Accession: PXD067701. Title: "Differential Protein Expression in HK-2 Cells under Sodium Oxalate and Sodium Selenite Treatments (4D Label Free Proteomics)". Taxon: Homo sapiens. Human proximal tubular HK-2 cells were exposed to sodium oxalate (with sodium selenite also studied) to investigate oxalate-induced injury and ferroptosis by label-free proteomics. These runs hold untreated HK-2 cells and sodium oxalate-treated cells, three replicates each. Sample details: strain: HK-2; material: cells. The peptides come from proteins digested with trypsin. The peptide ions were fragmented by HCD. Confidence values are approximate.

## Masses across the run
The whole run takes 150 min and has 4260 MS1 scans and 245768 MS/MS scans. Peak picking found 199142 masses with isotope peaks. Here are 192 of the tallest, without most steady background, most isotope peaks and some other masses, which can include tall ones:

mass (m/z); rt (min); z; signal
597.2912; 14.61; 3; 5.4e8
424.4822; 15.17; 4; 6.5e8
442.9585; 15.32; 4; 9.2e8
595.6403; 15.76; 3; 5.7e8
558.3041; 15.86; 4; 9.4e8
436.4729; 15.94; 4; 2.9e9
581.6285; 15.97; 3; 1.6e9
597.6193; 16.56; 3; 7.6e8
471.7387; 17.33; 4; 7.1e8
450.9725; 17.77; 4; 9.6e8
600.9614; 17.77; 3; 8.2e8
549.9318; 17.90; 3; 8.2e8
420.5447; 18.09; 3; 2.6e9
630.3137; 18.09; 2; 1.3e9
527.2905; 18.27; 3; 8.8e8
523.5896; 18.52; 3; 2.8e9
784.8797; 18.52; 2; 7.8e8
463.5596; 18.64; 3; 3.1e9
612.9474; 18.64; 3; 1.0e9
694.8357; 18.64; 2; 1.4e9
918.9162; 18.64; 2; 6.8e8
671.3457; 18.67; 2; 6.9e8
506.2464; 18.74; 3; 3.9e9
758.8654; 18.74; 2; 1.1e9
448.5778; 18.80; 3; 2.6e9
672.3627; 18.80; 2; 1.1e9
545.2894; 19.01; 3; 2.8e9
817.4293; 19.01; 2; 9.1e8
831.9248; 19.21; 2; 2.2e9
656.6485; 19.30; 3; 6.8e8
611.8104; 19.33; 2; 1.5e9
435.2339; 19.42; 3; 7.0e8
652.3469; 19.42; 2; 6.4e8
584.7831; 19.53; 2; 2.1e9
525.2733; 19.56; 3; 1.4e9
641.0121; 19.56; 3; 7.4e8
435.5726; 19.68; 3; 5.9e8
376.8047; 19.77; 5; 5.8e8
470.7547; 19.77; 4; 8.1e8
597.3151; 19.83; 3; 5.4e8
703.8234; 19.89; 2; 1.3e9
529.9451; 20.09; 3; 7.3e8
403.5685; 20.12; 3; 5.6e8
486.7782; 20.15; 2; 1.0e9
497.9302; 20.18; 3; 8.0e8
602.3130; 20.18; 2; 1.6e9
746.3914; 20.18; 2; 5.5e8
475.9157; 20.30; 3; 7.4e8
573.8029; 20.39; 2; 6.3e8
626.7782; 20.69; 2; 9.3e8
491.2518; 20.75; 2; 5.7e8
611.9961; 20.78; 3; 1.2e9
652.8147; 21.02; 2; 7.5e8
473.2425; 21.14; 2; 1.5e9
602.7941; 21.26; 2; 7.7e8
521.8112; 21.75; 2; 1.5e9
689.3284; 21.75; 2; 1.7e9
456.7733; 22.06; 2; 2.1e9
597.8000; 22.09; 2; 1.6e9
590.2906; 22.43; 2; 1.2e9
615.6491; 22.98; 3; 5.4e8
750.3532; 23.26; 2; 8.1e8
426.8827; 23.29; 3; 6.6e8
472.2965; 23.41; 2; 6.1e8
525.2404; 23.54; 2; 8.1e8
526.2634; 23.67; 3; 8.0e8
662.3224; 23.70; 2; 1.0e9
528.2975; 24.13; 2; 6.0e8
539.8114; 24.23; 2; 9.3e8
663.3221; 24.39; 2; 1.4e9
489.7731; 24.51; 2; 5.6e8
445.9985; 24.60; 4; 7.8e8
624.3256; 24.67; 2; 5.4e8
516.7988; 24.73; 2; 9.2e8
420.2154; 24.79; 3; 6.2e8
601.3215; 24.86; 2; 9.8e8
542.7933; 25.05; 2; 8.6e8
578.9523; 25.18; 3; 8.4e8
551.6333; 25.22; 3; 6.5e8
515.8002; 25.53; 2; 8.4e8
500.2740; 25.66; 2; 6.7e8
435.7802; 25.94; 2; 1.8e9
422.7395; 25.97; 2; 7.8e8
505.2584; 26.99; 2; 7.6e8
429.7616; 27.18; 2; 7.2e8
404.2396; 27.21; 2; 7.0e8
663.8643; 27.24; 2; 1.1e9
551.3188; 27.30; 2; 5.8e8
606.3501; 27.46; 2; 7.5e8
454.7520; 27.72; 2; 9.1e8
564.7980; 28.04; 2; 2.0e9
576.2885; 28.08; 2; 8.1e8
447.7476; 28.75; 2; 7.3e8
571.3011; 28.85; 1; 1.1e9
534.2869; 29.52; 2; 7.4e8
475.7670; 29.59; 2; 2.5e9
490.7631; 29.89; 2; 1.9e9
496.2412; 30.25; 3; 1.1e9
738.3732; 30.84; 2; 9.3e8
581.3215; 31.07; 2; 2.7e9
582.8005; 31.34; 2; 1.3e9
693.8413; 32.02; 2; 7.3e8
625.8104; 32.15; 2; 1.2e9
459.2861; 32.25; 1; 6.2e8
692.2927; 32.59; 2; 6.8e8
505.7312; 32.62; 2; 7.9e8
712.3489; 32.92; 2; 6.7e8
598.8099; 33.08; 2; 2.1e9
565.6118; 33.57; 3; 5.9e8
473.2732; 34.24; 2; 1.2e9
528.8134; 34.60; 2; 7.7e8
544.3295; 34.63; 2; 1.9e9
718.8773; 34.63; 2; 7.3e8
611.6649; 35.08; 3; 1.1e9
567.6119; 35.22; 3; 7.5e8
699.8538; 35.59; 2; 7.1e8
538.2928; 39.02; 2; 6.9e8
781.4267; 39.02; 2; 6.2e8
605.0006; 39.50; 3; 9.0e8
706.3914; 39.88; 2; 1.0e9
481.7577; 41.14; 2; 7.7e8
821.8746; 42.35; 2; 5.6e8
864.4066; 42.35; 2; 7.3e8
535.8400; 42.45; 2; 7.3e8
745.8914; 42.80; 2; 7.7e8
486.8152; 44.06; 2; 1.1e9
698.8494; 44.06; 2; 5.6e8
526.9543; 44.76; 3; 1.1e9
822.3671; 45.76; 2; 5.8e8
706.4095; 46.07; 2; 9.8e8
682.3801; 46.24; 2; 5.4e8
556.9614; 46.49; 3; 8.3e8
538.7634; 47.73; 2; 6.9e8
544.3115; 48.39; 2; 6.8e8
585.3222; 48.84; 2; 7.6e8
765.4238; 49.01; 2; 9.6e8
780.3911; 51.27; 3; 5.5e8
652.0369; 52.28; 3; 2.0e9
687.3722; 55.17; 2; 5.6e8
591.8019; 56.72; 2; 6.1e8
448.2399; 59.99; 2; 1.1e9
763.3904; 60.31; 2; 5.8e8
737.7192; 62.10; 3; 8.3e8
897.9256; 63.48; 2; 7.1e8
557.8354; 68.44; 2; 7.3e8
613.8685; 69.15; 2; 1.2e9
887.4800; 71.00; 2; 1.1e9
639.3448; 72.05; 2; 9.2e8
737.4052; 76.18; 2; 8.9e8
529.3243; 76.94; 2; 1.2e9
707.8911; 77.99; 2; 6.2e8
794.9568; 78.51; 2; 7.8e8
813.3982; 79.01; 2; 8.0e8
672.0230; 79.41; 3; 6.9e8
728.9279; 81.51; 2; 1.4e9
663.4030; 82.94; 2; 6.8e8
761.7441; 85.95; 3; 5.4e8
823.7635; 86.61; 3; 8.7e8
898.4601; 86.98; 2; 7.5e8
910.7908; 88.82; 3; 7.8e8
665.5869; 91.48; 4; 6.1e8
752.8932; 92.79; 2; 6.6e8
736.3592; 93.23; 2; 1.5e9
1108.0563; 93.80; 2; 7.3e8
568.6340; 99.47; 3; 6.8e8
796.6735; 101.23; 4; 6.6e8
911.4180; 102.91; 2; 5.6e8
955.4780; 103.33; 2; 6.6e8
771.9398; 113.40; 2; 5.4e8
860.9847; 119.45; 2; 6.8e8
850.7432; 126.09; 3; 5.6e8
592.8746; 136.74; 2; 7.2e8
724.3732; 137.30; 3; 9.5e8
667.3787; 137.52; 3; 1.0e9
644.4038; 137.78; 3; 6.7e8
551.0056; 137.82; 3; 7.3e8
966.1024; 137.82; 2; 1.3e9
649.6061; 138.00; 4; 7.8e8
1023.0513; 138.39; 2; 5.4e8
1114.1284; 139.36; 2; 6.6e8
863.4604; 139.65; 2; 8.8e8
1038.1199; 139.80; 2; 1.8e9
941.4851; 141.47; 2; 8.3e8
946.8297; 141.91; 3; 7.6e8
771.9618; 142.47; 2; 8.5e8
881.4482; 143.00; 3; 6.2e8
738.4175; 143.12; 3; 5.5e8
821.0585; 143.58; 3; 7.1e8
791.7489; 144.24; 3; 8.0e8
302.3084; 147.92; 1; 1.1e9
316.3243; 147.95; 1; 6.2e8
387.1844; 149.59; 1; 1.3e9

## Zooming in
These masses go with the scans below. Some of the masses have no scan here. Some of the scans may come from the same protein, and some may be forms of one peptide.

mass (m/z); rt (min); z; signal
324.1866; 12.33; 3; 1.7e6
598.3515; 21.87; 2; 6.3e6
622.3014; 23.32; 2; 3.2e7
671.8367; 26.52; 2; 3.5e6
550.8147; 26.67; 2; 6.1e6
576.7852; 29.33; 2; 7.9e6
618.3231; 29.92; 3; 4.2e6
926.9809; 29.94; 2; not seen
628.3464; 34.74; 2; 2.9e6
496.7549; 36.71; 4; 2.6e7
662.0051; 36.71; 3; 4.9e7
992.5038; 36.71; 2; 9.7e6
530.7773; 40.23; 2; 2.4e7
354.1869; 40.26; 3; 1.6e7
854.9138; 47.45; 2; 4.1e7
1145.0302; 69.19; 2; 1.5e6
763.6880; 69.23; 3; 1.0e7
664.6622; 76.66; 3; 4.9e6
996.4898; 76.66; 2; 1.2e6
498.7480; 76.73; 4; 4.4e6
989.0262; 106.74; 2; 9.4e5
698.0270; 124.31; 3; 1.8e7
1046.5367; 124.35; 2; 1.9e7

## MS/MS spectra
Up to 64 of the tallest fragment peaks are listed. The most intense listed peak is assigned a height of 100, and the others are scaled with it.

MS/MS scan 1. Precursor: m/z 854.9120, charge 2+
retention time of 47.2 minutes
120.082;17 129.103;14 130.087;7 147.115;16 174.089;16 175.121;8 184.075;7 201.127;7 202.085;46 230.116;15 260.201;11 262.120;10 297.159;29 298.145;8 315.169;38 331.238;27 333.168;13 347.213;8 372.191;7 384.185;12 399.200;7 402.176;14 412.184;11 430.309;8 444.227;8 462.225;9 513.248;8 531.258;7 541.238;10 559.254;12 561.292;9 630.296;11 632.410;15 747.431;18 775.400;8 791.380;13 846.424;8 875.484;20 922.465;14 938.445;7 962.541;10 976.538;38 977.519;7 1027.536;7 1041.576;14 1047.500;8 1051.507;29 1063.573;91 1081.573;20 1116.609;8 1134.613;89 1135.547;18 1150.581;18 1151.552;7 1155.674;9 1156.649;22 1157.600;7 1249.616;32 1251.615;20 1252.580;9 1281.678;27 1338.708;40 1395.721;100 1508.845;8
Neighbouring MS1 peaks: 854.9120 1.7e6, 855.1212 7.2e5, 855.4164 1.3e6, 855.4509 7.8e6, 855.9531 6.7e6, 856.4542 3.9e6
Shortlist:
1) TQETPSAQMEGFLNR	50%
From: Spectrin beta chain, non-erythrocytic 1 (SPTBN1, Q01082), if the peptide is right
Identified fragments: {"imm(F)": 120.082, "y1": 175.121, "b2": 230.116, "y9-18": 1047.500, "y11": 1249.616}

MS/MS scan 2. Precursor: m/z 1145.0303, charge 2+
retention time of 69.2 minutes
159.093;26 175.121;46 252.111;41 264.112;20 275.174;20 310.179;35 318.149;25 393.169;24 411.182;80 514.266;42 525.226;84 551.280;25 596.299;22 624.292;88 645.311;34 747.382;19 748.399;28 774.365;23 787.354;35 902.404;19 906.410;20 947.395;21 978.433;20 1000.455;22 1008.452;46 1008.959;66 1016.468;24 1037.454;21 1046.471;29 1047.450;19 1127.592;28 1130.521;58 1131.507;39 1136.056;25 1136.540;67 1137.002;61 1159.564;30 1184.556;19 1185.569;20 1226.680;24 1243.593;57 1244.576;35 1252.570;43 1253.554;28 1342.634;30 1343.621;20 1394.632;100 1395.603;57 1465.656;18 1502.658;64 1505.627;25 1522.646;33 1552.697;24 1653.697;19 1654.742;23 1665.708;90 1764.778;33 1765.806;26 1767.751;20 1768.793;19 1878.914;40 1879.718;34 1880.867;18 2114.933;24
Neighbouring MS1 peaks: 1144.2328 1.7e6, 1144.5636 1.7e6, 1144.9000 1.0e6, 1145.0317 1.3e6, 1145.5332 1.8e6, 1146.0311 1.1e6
Shortlist:
1) SWHNVYC(+57.02)VINNQEMGFYK	99%
From: Spectrin beta chain, non-erythrocytic 1 (SPTBN1, Q01082)
Identified fragments: {"imm(W)": 159.093, "y2": 310.179, "b3-18": 393.169, "b3": 411.182, "y4": 514.266, "b4": 525.226, "a5": 596.299, "b5": 624.292, "y5": 645.311, "y6": 774.365, "b6": 787.354, "y7": 902.404, "b7": 947.395, "y16^2": 1008.452, "y16^2 isotope": 1008.959, "y8": 1016.468, "b8": 1046.471, "y9": 1130.521, "b9": 1159.564, "y10": 1243.593, "y11": 1342.634, "y12": 1502.658, "y13": 1665.708, "y14": 1764.778}

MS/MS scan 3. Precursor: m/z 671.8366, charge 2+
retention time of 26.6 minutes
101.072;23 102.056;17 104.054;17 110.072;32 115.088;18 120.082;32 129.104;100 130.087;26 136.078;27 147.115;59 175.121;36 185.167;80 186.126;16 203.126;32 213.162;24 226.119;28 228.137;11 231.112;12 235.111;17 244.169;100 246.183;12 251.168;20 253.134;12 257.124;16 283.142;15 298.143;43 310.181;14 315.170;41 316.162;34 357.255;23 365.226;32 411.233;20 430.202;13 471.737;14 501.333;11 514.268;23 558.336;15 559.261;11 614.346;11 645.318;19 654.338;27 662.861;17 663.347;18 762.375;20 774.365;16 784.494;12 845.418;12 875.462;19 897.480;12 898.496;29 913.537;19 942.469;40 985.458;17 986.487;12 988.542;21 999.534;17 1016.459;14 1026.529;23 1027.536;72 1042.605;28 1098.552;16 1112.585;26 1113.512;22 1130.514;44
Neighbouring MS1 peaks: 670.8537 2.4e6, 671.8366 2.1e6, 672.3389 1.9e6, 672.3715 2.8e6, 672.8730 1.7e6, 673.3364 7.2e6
Against scan 2, the neutral mass is about 946.39 Da lighter. Recurring here: scan 2's y2, y4, y5, y6, y8 and y9.
Shortlist:
1) VINNQEMGFYK	99%
From: Spectrin beta chain, non-erythrocytic 1 (SPTBN1, Q01082)
Identified fragments: {"imm(Q)": 101.072, "imm(E)": 102.056, "imm(M)": 104.054, "imm(F)": 120.082, "y1-18": 129.104, "y1-17": 130.087, "imm(Y)": 136.078, "y1": 147.115, "a2": 185.167, "b2": 213.162, "y2": 310.181, "y4": 514.268, "y5": 645.318, "y6": 774.365, "y8": 1016.459, "y9": 1130.514}

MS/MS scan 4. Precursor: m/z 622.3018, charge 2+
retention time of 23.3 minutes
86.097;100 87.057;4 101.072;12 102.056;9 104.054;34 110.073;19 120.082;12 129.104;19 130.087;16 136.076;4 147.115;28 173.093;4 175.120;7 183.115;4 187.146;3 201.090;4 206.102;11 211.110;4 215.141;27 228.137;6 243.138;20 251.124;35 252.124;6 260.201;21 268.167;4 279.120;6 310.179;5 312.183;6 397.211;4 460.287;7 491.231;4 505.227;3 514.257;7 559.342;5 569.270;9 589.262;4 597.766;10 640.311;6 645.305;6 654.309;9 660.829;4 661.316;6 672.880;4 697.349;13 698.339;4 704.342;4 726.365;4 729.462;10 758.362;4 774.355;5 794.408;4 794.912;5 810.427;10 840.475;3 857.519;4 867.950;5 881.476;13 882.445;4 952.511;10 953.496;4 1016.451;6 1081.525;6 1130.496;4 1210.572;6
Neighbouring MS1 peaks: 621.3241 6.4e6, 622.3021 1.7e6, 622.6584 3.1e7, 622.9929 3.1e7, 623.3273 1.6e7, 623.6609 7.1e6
Compared with scan 3, this peptide measures about 99.07 Da lighter. Recurring here: that scan's y1, y2, y4, y5, y6, y8 and y9.
Shortlist:
1) INNQEMGFYK	99%
From: Spectrin beta chain, non-erythrocytic 1 (SPTBN1, Q01082)
Identified fragments: {"imm(L/I)": 86.097, "imm(N)": 87.057, "imm(Q)": 101.072, "imm(E)": 102.056, "imm(M)": 104.054, "imm(F)": 120.082, "y1-18": 129.104, "y1-17": 130.087, "imm(Y)": 136.076, "y1": 147.115, "b2-17": 211.110, "b2": 228.137, "y2": 310.179, "y4": 514.257, "y5": 645.305, "y6": 774.355, "y8": 1016.451, "y9": 1130.496}

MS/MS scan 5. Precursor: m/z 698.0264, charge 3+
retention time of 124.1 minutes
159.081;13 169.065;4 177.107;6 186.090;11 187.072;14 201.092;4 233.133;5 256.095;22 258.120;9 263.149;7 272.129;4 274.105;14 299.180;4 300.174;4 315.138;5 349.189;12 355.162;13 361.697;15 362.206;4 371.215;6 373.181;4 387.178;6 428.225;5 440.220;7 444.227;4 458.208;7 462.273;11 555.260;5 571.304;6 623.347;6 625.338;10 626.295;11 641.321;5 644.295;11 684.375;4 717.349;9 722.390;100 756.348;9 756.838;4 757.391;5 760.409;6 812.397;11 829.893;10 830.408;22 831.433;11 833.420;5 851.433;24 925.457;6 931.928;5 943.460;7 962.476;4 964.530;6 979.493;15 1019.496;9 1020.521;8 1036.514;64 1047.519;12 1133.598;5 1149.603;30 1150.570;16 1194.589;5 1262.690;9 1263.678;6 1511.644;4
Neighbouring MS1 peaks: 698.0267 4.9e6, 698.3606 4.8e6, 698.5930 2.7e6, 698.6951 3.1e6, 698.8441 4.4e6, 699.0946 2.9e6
Shortlist:
1) DASVAEAWLLGQEPYLSSR	99%
From: Spectrin beta chain, non-erythrocytic 1 (SPTBN1, Q01082)
Identified fragments: {"a2": 159.081, "b2-18": 169.065, "internal GQ": 186.090, "b2": 187.072, "b3-18": 256.095, "internal AEA": 272.129, "b3": 274.105, "internal WL": 300.174, "y3": 349.189, "b4-18": 355.162, "y6^2": 361.697, "b4": 373.181, "internal AEAW": 458.208, "y4": 462.273, "y5": 625.338, "b7-18": 626.295, "b7": 644.295, "y6": 722.390, "y13^2": 760.409, "y7-18": 833.420, "y7": 851.433, "b9-18": 925.457, "b9": 943.460, "y8-17": 962.476, "y8": 979.493, "y9-17": 1019.496, "y9": 1036.514, "y10": 1149.603, "y11": 1262.690}

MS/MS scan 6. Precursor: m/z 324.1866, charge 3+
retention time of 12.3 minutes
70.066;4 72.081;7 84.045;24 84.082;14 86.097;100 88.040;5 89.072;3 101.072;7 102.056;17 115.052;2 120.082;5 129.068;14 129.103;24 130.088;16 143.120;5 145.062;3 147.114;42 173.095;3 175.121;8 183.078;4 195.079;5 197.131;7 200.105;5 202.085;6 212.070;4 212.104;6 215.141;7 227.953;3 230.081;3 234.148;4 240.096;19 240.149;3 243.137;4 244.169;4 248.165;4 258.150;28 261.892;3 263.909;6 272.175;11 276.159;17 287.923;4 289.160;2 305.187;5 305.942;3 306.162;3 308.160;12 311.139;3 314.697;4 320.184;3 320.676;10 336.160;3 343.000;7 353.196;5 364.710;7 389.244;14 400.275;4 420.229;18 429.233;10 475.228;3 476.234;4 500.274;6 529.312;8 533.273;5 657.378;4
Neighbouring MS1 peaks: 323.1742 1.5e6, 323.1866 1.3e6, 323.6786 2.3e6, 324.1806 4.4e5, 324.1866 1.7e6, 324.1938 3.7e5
Shortlist:
1) IEAQEKPR	99%
From: Spectrin beta chain, non-erythrocytic 1 (SPTBN1, Q01082)
Identified fragments: {"imm(P)": 70.066, "imm(E-18)": 84.045, "imm(K-17)": 84.082, "imm(L/I)": 86.097, "imm(Q)": 101.072, "imm(E)": 102.056, "y1": 175.121, "a2": 215.141, "b2": 243.137, "y2": 272.175, "y5-18^2": 320.184, "y5-17^2": 320.676, "y6^2": 364.710, "y3": 400.275, "y7-18^2": 420.229, "y7^2": 429.233, "y4": 529.312, "y5": 657.378}

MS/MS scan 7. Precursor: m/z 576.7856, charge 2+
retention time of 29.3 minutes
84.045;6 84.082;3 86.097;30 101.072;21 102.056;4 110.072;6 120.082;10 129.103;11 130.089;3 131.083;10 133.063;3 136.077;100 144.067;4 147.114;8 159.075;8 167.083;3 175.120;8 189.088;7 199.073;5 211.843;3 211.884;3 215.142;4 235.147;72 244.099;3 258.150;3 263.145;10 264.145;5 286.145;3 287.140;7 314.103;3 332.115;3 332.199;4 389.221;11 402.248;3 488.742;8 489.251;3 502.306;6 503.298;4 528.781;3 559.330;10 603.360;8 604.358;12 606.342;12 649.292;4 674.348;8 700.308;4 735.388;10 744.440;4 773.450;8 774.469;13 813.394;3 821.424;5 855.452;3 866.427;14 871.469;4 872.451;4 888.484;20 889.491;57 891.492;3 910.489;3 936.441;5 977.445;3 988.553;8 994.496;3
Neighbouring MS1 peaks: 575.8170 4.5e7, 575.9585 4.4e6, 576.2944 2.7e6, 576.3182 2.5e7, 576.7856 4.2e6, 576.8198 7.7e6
Shortlist:
1) SAQMEGFLNR	99%
From: Spectrin beta chain, non-erythrocytic 1 (SPTBN1, Q01082)
Identified fragments: {"imm(E-18)": 84.045, "imm(L/I)": 86.097, "imm(Q)": 101.072, "imm(E)": 102.056, "imm(F)": 120.082, "a2": 131.083, "b2": 159.075, "y1": 175.120, "b3": 287.140, "y3": 402.248, "y8-18^2": 488.742, "y5": 606.342, "y6": 735.388, "y7": 866.427, "y8-17": 977.445, "y8": 994.496}

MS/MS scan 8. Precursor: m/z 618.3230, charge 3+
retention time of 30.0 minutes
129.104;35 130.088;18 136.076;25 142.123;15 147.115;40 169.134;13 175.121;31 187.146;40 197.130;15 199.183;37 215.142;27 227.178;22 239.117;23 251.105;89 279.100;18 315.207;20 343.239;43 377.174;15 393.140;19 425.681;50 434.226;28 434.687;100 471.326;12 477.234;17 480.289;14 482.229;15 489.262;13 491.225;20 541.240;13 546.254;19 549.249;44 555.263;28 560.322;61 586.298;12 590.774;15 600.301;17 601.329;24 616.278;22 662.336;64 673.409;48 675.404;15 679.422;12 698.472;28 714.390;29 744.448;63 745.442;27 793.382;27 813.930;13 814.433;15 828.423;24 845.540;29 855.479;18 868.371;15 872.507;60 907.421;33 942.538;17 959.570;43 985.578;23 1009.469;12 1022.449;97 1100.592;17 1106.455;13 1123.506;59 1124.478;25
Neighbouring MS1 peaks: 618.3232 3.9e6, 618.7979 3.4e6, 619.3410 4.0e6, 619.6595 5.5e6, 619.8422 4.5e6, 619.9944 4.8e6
Shortlist:
1) HTTFEHDIQALGTQVR	99%
From: Spectrin beta chain, non-erythrocytic 1 (SPTBN1, Q01082)
Identified fragments: {"y1": 175.121, "b2": 239.117, "b6^2": 377.174, "b7-18^2": 425.681, "b7^2": 434.687, "b8-18^2": 482.229, "b8^2": 491.225, "b9-18^2": 546.254, "b9^2": 555.263, "y5": 560.322, "b10^2": 590.774, "b5": 616.278, "y6": 673.409, "y7": 744.448, "y8-17": 855.479, "b7": 868.371, "y8": 872.507, "y9": 985.578}

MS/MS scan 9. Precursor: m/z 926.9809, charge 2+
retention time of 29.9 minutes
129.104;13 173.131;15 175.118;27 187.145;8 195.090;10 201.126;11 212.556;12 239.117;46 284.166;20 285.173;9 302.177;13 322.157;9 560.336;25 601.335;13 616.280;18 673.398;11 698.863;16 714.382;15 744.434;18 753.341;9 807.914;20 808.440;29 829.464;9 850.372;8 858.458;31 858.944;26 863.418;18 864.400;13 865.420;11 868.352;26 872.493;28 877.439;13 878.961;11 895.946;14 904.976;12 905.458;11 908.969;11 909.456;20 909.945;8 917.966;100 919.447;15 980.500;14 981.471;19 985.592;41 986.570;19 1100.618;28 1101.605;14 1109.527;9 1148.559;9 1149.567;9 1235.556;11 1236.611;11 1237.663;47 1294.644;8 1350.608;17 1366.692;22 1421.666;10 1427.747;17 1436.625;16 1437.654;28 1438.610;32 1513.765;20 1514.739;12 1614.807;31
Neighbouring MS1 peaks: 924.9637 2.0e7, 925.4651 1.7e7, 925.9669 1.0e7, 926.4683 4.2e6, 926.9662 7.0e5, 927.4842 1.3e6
Same neutral mass as scan 8, in a different charge state and at about the same time. Shared peaks include scan 8's b2, b5, b7, y1, y6, y7, y8 and y9.
Shortlist:
1) HTTFEHDIQALGTQVR	99%
From: Spectrin beta chain, non-erythrocytic 1 (SPTBN1, Q01082)
Identified fragments: {"y1": 175.118, "b2": 239.117, "b3-18": 322.157, "b5": 616.280, "y6": 673.398, "y7": 744.434, "b6": 753.341, "y14^2": 807.914, "b7": 868.352, "y8": 872.493, "prec-18^2": 917.966, "y9": 985.592, "y10": 1100.618, "y11": 1237.663, "y12": 1366.692, "y13": 1513.765, "y14": 1614.807}

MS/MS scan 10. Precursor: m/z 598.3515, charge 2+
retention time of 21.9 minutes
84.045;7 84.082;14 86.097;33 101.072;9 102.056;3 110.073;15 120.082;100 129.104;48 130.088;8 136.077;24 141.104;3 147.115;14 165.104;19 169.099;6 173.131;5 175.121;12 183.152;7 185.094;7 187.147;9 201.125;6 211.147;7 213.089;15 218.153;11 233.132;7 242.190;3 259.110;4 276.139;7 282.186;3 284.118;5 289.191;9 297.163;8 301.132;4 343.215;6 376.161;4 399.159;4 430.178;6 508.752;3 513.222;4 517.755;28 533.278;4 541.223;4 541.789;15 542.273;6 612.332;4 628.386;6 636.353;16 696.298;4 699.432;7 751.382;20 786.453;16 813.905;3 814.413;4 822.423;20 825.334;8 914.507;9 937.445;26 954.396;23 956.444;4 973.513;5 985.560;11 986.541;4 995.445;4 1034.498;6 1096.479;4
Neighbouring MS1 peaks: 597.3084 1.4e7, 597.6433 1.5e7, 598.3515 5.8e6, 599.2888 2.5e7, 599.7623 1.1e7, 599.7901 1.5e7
Shortlist:
1) LPAQSAATLPAR	85%
From: Spectrin beta chain, non-erythrocytic 1 (SPTBN1, Q01082)
Identified fragments: {"imm(Q-17)": 84.045, "imm(L/I)": 86.097, "imm(Q)": 101.072, "y1": 175.121, "a2": 183.152, "b2": 211.147, "b3": 282.186, "y3": 343.215, "y6": 628.386, "y7": 699.432, "y8": 786.453, "y9": 914.507, "y10": 985.560}

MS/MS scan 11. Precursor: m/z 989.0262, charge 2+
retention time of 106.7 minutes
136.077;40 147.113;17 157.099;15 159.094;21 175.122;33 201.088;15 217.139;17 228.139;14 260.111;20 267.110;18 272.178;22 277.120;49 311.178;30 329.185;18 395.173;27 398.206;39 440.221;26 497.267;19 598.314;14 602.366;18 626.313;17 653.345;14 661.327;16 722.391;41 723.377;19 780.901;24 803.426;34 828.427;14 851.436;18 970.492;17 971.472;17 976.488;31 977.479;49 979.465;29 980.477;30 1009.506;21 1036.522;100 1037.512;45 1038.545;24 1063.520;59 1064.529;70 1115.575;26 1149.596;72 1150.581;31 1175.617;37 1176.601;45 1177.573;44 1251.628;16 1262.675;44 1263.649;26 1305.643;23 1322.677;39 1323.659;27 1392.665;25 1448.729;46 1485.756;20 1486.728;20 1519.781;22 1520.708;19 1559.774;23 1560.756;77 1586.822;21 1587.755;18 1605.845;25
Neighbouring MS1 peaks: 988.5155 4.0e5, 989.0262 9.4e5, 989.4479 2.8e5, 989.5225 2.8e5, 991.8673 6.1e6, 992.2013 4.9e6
Relative to scan 5, this peptide measures about 115.02 Da lighter. The peaks in common include that scan's y6, y7, y9, y10 and y11. Shifted by that mass: that scan's b9 to 828.427 (b8 here).
Shortlist:
1) ASVAEAWLLGQEPYLSSR	99%
From: Spectrin beta chain, non-erythrocytic 1 (SPTBN1, Q01082)
Identified fragments: {"imm(Y)": 136.077, "imm(W)": 159.094, "y1": 175.122, "b4-18": 311.178, "b4": 329.185, "b5-18": 440.221, "y6": 722.391, "b8": 828.427, "y7": 851.436, "y8": 979.465, "prec-17^2": 980.477, "y9": 1036.522, "y10": 1149.596, "y11": 1262.675, "y12": 1448.729, "y13": 1519.781}

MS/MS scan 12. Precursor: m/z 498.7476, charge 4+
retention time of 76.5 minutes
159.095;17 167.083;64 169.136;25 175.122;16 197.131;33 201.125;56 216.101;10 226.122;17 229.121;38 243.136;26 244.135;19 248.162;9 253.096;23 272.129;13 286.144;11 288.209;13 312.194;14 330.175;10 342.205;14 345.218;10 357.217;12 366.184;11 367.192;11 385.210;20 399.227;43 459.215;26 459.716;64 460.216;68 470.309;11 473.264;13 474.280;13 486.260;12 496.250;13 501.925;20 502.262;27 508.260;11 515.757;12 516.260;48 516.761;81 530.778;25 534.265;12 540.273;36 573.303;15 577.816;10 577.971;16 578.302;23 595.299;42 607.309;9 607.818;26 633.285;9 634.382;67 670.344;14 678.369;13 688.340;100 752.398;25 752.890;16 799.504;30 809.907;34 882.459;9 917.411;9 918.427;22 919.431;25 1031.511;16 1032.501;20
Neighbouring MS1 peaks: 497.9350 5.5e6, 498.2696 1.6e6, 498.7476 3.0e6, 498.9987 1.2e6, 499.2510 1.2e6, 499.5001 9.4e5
Shortlist:
1) EMIDKWEDRWEWLR	99%
From: Spectrin beta chain, non-erythrocytic 1 (SPTBN1, Q01082)
Identified fragments: {"imm(W)": 159.095, "y1": 175.122, "y2": 288.209, "internal IDK": 357.217, "y6^2": 473.264, "y3": 474.280, "y10^3": 501.925, "y10^3 isotope": 502.262, "y7^2": 530.778, "y11^3": 540.273, "y12^3": 577.971, "y12^3 isotope": 578.302, "y8^2": 595.299, "y9^2": 688.340, "y10^2": 752.398, "y11^2": 809.907}

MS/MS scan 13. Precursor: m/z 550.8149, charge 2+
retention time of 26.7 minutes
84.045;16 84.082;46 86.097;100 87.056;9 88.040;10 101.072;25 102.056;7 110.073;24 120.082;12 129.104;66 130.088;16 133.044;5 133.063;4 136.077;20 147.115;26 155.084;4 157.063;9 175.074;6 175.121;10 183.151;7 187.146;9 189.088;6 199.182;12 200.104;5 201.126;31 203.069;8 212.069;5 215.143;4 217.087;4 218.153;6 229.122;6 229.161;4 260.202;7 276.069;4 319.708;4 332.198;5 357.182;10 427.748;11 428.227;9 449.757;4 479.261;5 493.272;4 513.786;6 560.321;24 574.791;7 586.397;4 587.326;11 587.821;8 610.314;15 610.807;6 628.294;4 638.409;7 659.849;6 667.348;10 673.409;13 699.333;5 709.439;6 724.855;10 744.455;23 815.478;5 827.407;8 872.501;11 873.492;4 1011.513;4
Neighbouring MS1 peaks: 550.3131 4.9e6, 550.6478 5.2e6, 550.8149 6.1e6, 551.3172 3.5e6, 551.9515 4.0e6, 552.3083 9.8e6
Relative to scan 8, this peptide measures about 752.33 Da lighter. Recurring here: that scan's y1, y5, y6, y7 and y8.
Shortlist:
1) DIQALGTQVR	75%
From: Spectrin beta chain, non-erythrocytic 1 (SPTBN1, Q01082), if the peptide is right
Identified fragments: {"imm(Q-17)": 84.045, "imm(L/I)": 86.097, "a1": 88.040, "imm(Q)": 101.072, "y1": 175.121, "a2": 201.126, "b2": 229.122, "b3": 357.182, "y8-18^2": 427.748, "b4": 428.227, "y5": 560.321, "y6": 673.409, "y7": 744.455, "y8": 872.501}

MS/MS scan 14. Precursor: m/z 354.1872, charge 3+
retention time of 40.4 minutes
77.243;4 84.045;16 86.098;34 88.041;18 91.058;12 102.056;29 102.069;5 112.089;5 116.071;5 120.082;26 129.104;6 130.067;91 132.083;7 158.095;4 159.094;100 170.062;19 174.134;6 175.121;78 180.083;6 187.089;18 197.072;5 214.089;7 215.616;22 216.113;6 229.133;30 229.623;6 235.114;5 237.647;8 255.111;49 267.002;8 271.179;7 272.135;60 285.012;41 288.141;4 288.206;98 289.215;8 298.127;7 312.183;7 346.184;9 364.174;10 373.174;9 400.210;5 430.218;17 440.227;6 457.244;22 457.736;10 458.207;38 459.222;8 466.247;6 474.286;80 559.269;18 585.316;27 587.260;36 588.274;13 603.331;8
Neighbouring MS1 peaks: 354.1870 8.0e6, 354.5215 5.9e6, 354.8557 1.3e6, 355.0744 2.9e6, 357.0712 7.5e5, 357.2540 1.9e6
Against scan 12, the neutral mass is about 931.42 Da lighter. The peaks in common include that scan's y1, y2 and y3.
Shortlist:
1) DRWEWLR	98%
From: Spectrin beta chain, non-erythrocytic 1 (SPTBN1, Q01082)
Identified fragments: {"imm(E-18)": 84.045, "imm(L/I)": 86.098, "a1": 88.041, "imm(E)": 102.056, "imm(R-17)": 112.089, "y1-17": 158.095, "imm(W)": 159.094, "y1": 175.121, "y3-17^2": 229.133, "y3^2": 237.647, "b2-17": 255.111, "y2-17": 271.179, "b2": 272.135, "y2": 288.206, "a3": 430.218, "y3": 474.286, "a4": 559.269, "y4-18": 585.316, "b4": 587.260, "y4": 603.331}

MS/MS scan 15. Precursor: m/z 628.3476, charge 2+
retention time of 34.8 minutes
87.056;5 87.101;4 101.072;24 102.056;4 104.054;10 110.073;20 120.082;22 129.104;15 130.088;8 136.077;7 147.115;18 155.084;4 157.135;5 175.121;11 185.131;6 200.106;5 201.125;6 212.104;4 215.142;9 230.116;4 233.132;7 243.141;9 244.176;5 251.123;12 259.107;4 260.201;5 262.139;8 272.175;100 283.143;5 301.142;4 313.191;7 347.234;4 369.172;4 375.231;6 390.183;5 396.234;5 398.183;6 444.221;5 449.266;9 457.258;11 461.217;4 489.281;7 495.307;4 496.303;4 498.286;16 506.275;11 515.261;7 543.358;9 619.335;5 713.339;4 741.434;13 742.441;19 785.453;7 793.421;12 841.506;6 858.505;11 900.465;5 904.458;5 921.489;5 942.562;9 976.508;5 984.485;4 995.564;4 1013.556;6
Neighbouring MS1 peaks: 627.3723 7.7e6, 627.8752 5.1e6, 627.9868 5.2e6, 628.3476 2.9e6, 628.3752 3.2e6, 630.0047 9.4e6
Shortlist:
1) PYHSEVPVSLK	99%
From: Spectrin beta chain, non-erythrocytic 1 (SPTBN1, Q01082)
Identified fragments: {"imm(E)": 102.056, "imm(H)": 110.073, "y1-18": 129.104, "y1-17": 130.088, "imm(Y)": 136.077, "y1": 147.115, "a2": 233.132, "y2": 260.201, "y3": 347.234, "y9-18^2": 489.281, "y9^2": 498.286, "y5": 543.358, "prec-18^2": 619.335, "b6": 713.339, "y8": 858.505, "y9": 995.564}

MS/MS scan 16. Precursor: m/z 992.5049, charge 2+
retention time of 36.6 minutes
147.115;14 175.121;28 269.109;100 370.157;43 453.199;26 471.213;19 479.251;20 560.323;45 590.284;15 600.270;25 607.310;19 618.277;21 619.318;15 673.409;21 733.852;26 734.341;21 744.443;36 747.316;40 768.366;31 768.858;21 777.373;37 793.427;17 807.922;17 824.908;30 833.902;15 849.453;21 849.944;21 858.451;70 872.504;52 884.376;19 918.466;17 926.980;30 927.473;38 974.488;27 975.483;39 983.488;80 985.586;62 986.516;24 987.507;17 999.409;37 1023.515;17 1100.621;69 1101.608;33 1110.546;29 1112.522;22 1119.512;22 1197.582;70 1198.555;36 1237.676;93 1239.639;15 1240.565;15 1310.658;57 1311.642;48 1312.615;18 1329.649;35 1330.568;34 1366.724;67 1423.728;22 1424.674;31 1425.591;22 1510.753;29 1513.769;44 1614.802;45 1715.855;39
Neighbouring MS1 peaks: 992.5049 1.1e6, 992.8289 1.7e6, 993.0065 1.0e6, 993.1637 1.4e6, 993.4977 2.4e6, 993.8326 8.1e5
Against scan 9, the neutral mass is about 131.05 Da heavier. The peaks in common include scan 9's y6, y7, y8, y9, y10, y11, y13 and y14^2. Moved by the same mass: scan 9's b2 to 370.157 (b3 here), b5 to 747.316 (b6 here), b6 to 884.376 (b7 here), b7 to 999.409 (b8 here).
Shortlist:
1) MHTTFEHDIQALGTQVR	99%
From: Spectrin beta chain, non-erythrocytic 1 (SPTBN1, Q01082)
Identified fragments: {"y1": 175.121, "b2": 269.109, "b3": 370.157, "b4-18": 453.199, "b4": 471.213, "y5": 560.323, "a5": 590.284, "b5-18": 600.270, "b5": 618.277, "y6": 673.409, "y7": 744.443, "b6": 747.316, "y14^2": 807.922, "y15-18^2": 849.453, "y15-17^2": 849.944, "y15^2": 858.451, "y8": 872.504, "b7": 884.376, "y16-17^2": 918.466, "y16^2": 926.980, "prec-18^2": 983.488, "y9": 985.586, "b8": 999.409, "y10": 1100.621, "y11": 1237.676, "b10": 1240.565, "y12": 1366.724, "b12": 1424.674, "y13": 1513.769}

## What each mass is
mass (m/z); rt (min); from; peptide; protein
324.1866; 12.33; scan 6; IEAQEKPR; SPTBN1
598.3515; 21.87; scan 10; LPAQSAATLPAR; SPTBN1
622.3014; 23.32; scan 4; INNQEMGFYK; SPTBN1
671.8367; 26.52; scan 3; VINNQEMGFYK; SPTBN1
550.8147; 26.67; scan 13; DIQALGTQVR (uncertain); SPTBN1, if the peptide is right
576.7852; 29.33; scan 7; SAQMEGFLNR; SPTBN1
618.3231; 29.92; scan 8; HTTFEHDIQALGTQVR; SPTBN1
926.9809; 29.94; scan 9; HTTFEHDIQALGTQVR; SPTBN1
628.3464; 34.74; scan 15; PYHSEVPVSLK; SPTBN1
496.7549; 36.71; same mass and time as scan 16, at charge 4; MHTTFEHDIQALGTQVR; SPTBN1
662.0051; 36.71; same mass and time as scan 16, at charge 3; MHTTFEHDIQALGTQVR; SPTBN1
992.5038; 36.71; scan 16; MHTTFEHDIQALGTQVR; SPTBN1
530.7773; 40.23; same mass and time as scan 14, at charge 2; DRWEWLR; SPTBN1
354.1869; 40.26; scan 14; DRWEWLR; SPTBN1
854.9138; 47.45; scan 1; TQETPSAQMEGFLNR (uncertain); SPTBN1, if the peptide is right
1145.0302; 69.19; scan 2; SWHNVYC(+57.02)VINNQEMGFYK; SPTBN1
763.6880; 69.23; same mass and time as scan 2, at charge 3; SWHNVYC(+57.02)VINNQEMGFYK; SPTBN1
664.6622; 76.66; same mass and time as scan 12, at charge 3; EMIDKWEDRWEWLR; SPTBN1
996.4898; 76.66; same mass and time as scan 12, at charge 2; EMIDKWEDRWEWLR; SPTBN1
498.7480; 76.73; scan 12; EMIDKWEDRWEWLR; SPTBN1
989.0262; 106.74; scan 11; ASVAEAWLLGQEPYLSSR; SPTBN1
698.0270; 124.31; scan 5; DASVAEAWLLGQEPYLSSR; SPTBN1
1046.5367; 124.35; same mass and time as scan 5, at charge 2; DASVAEAWLLGQEPYLSSR; SPTBN1

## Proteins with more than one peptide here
- Scans 2, 3, 4, 5, 6, 7, 8, 9, 10, 11, 12, 14, 15 and 16: 13 peptides of Spectrin beta chain, non-erythrocytic 1 (SPTBN1, Q01082). These scans cover residues 1845-1861, 1934-1941, 2001-2014, 2025-2043, 2180-2191, 2197-2206, 2221-2238 and 2248-2258 of its 2364 residues. Scans 1 and 13 may belong here too.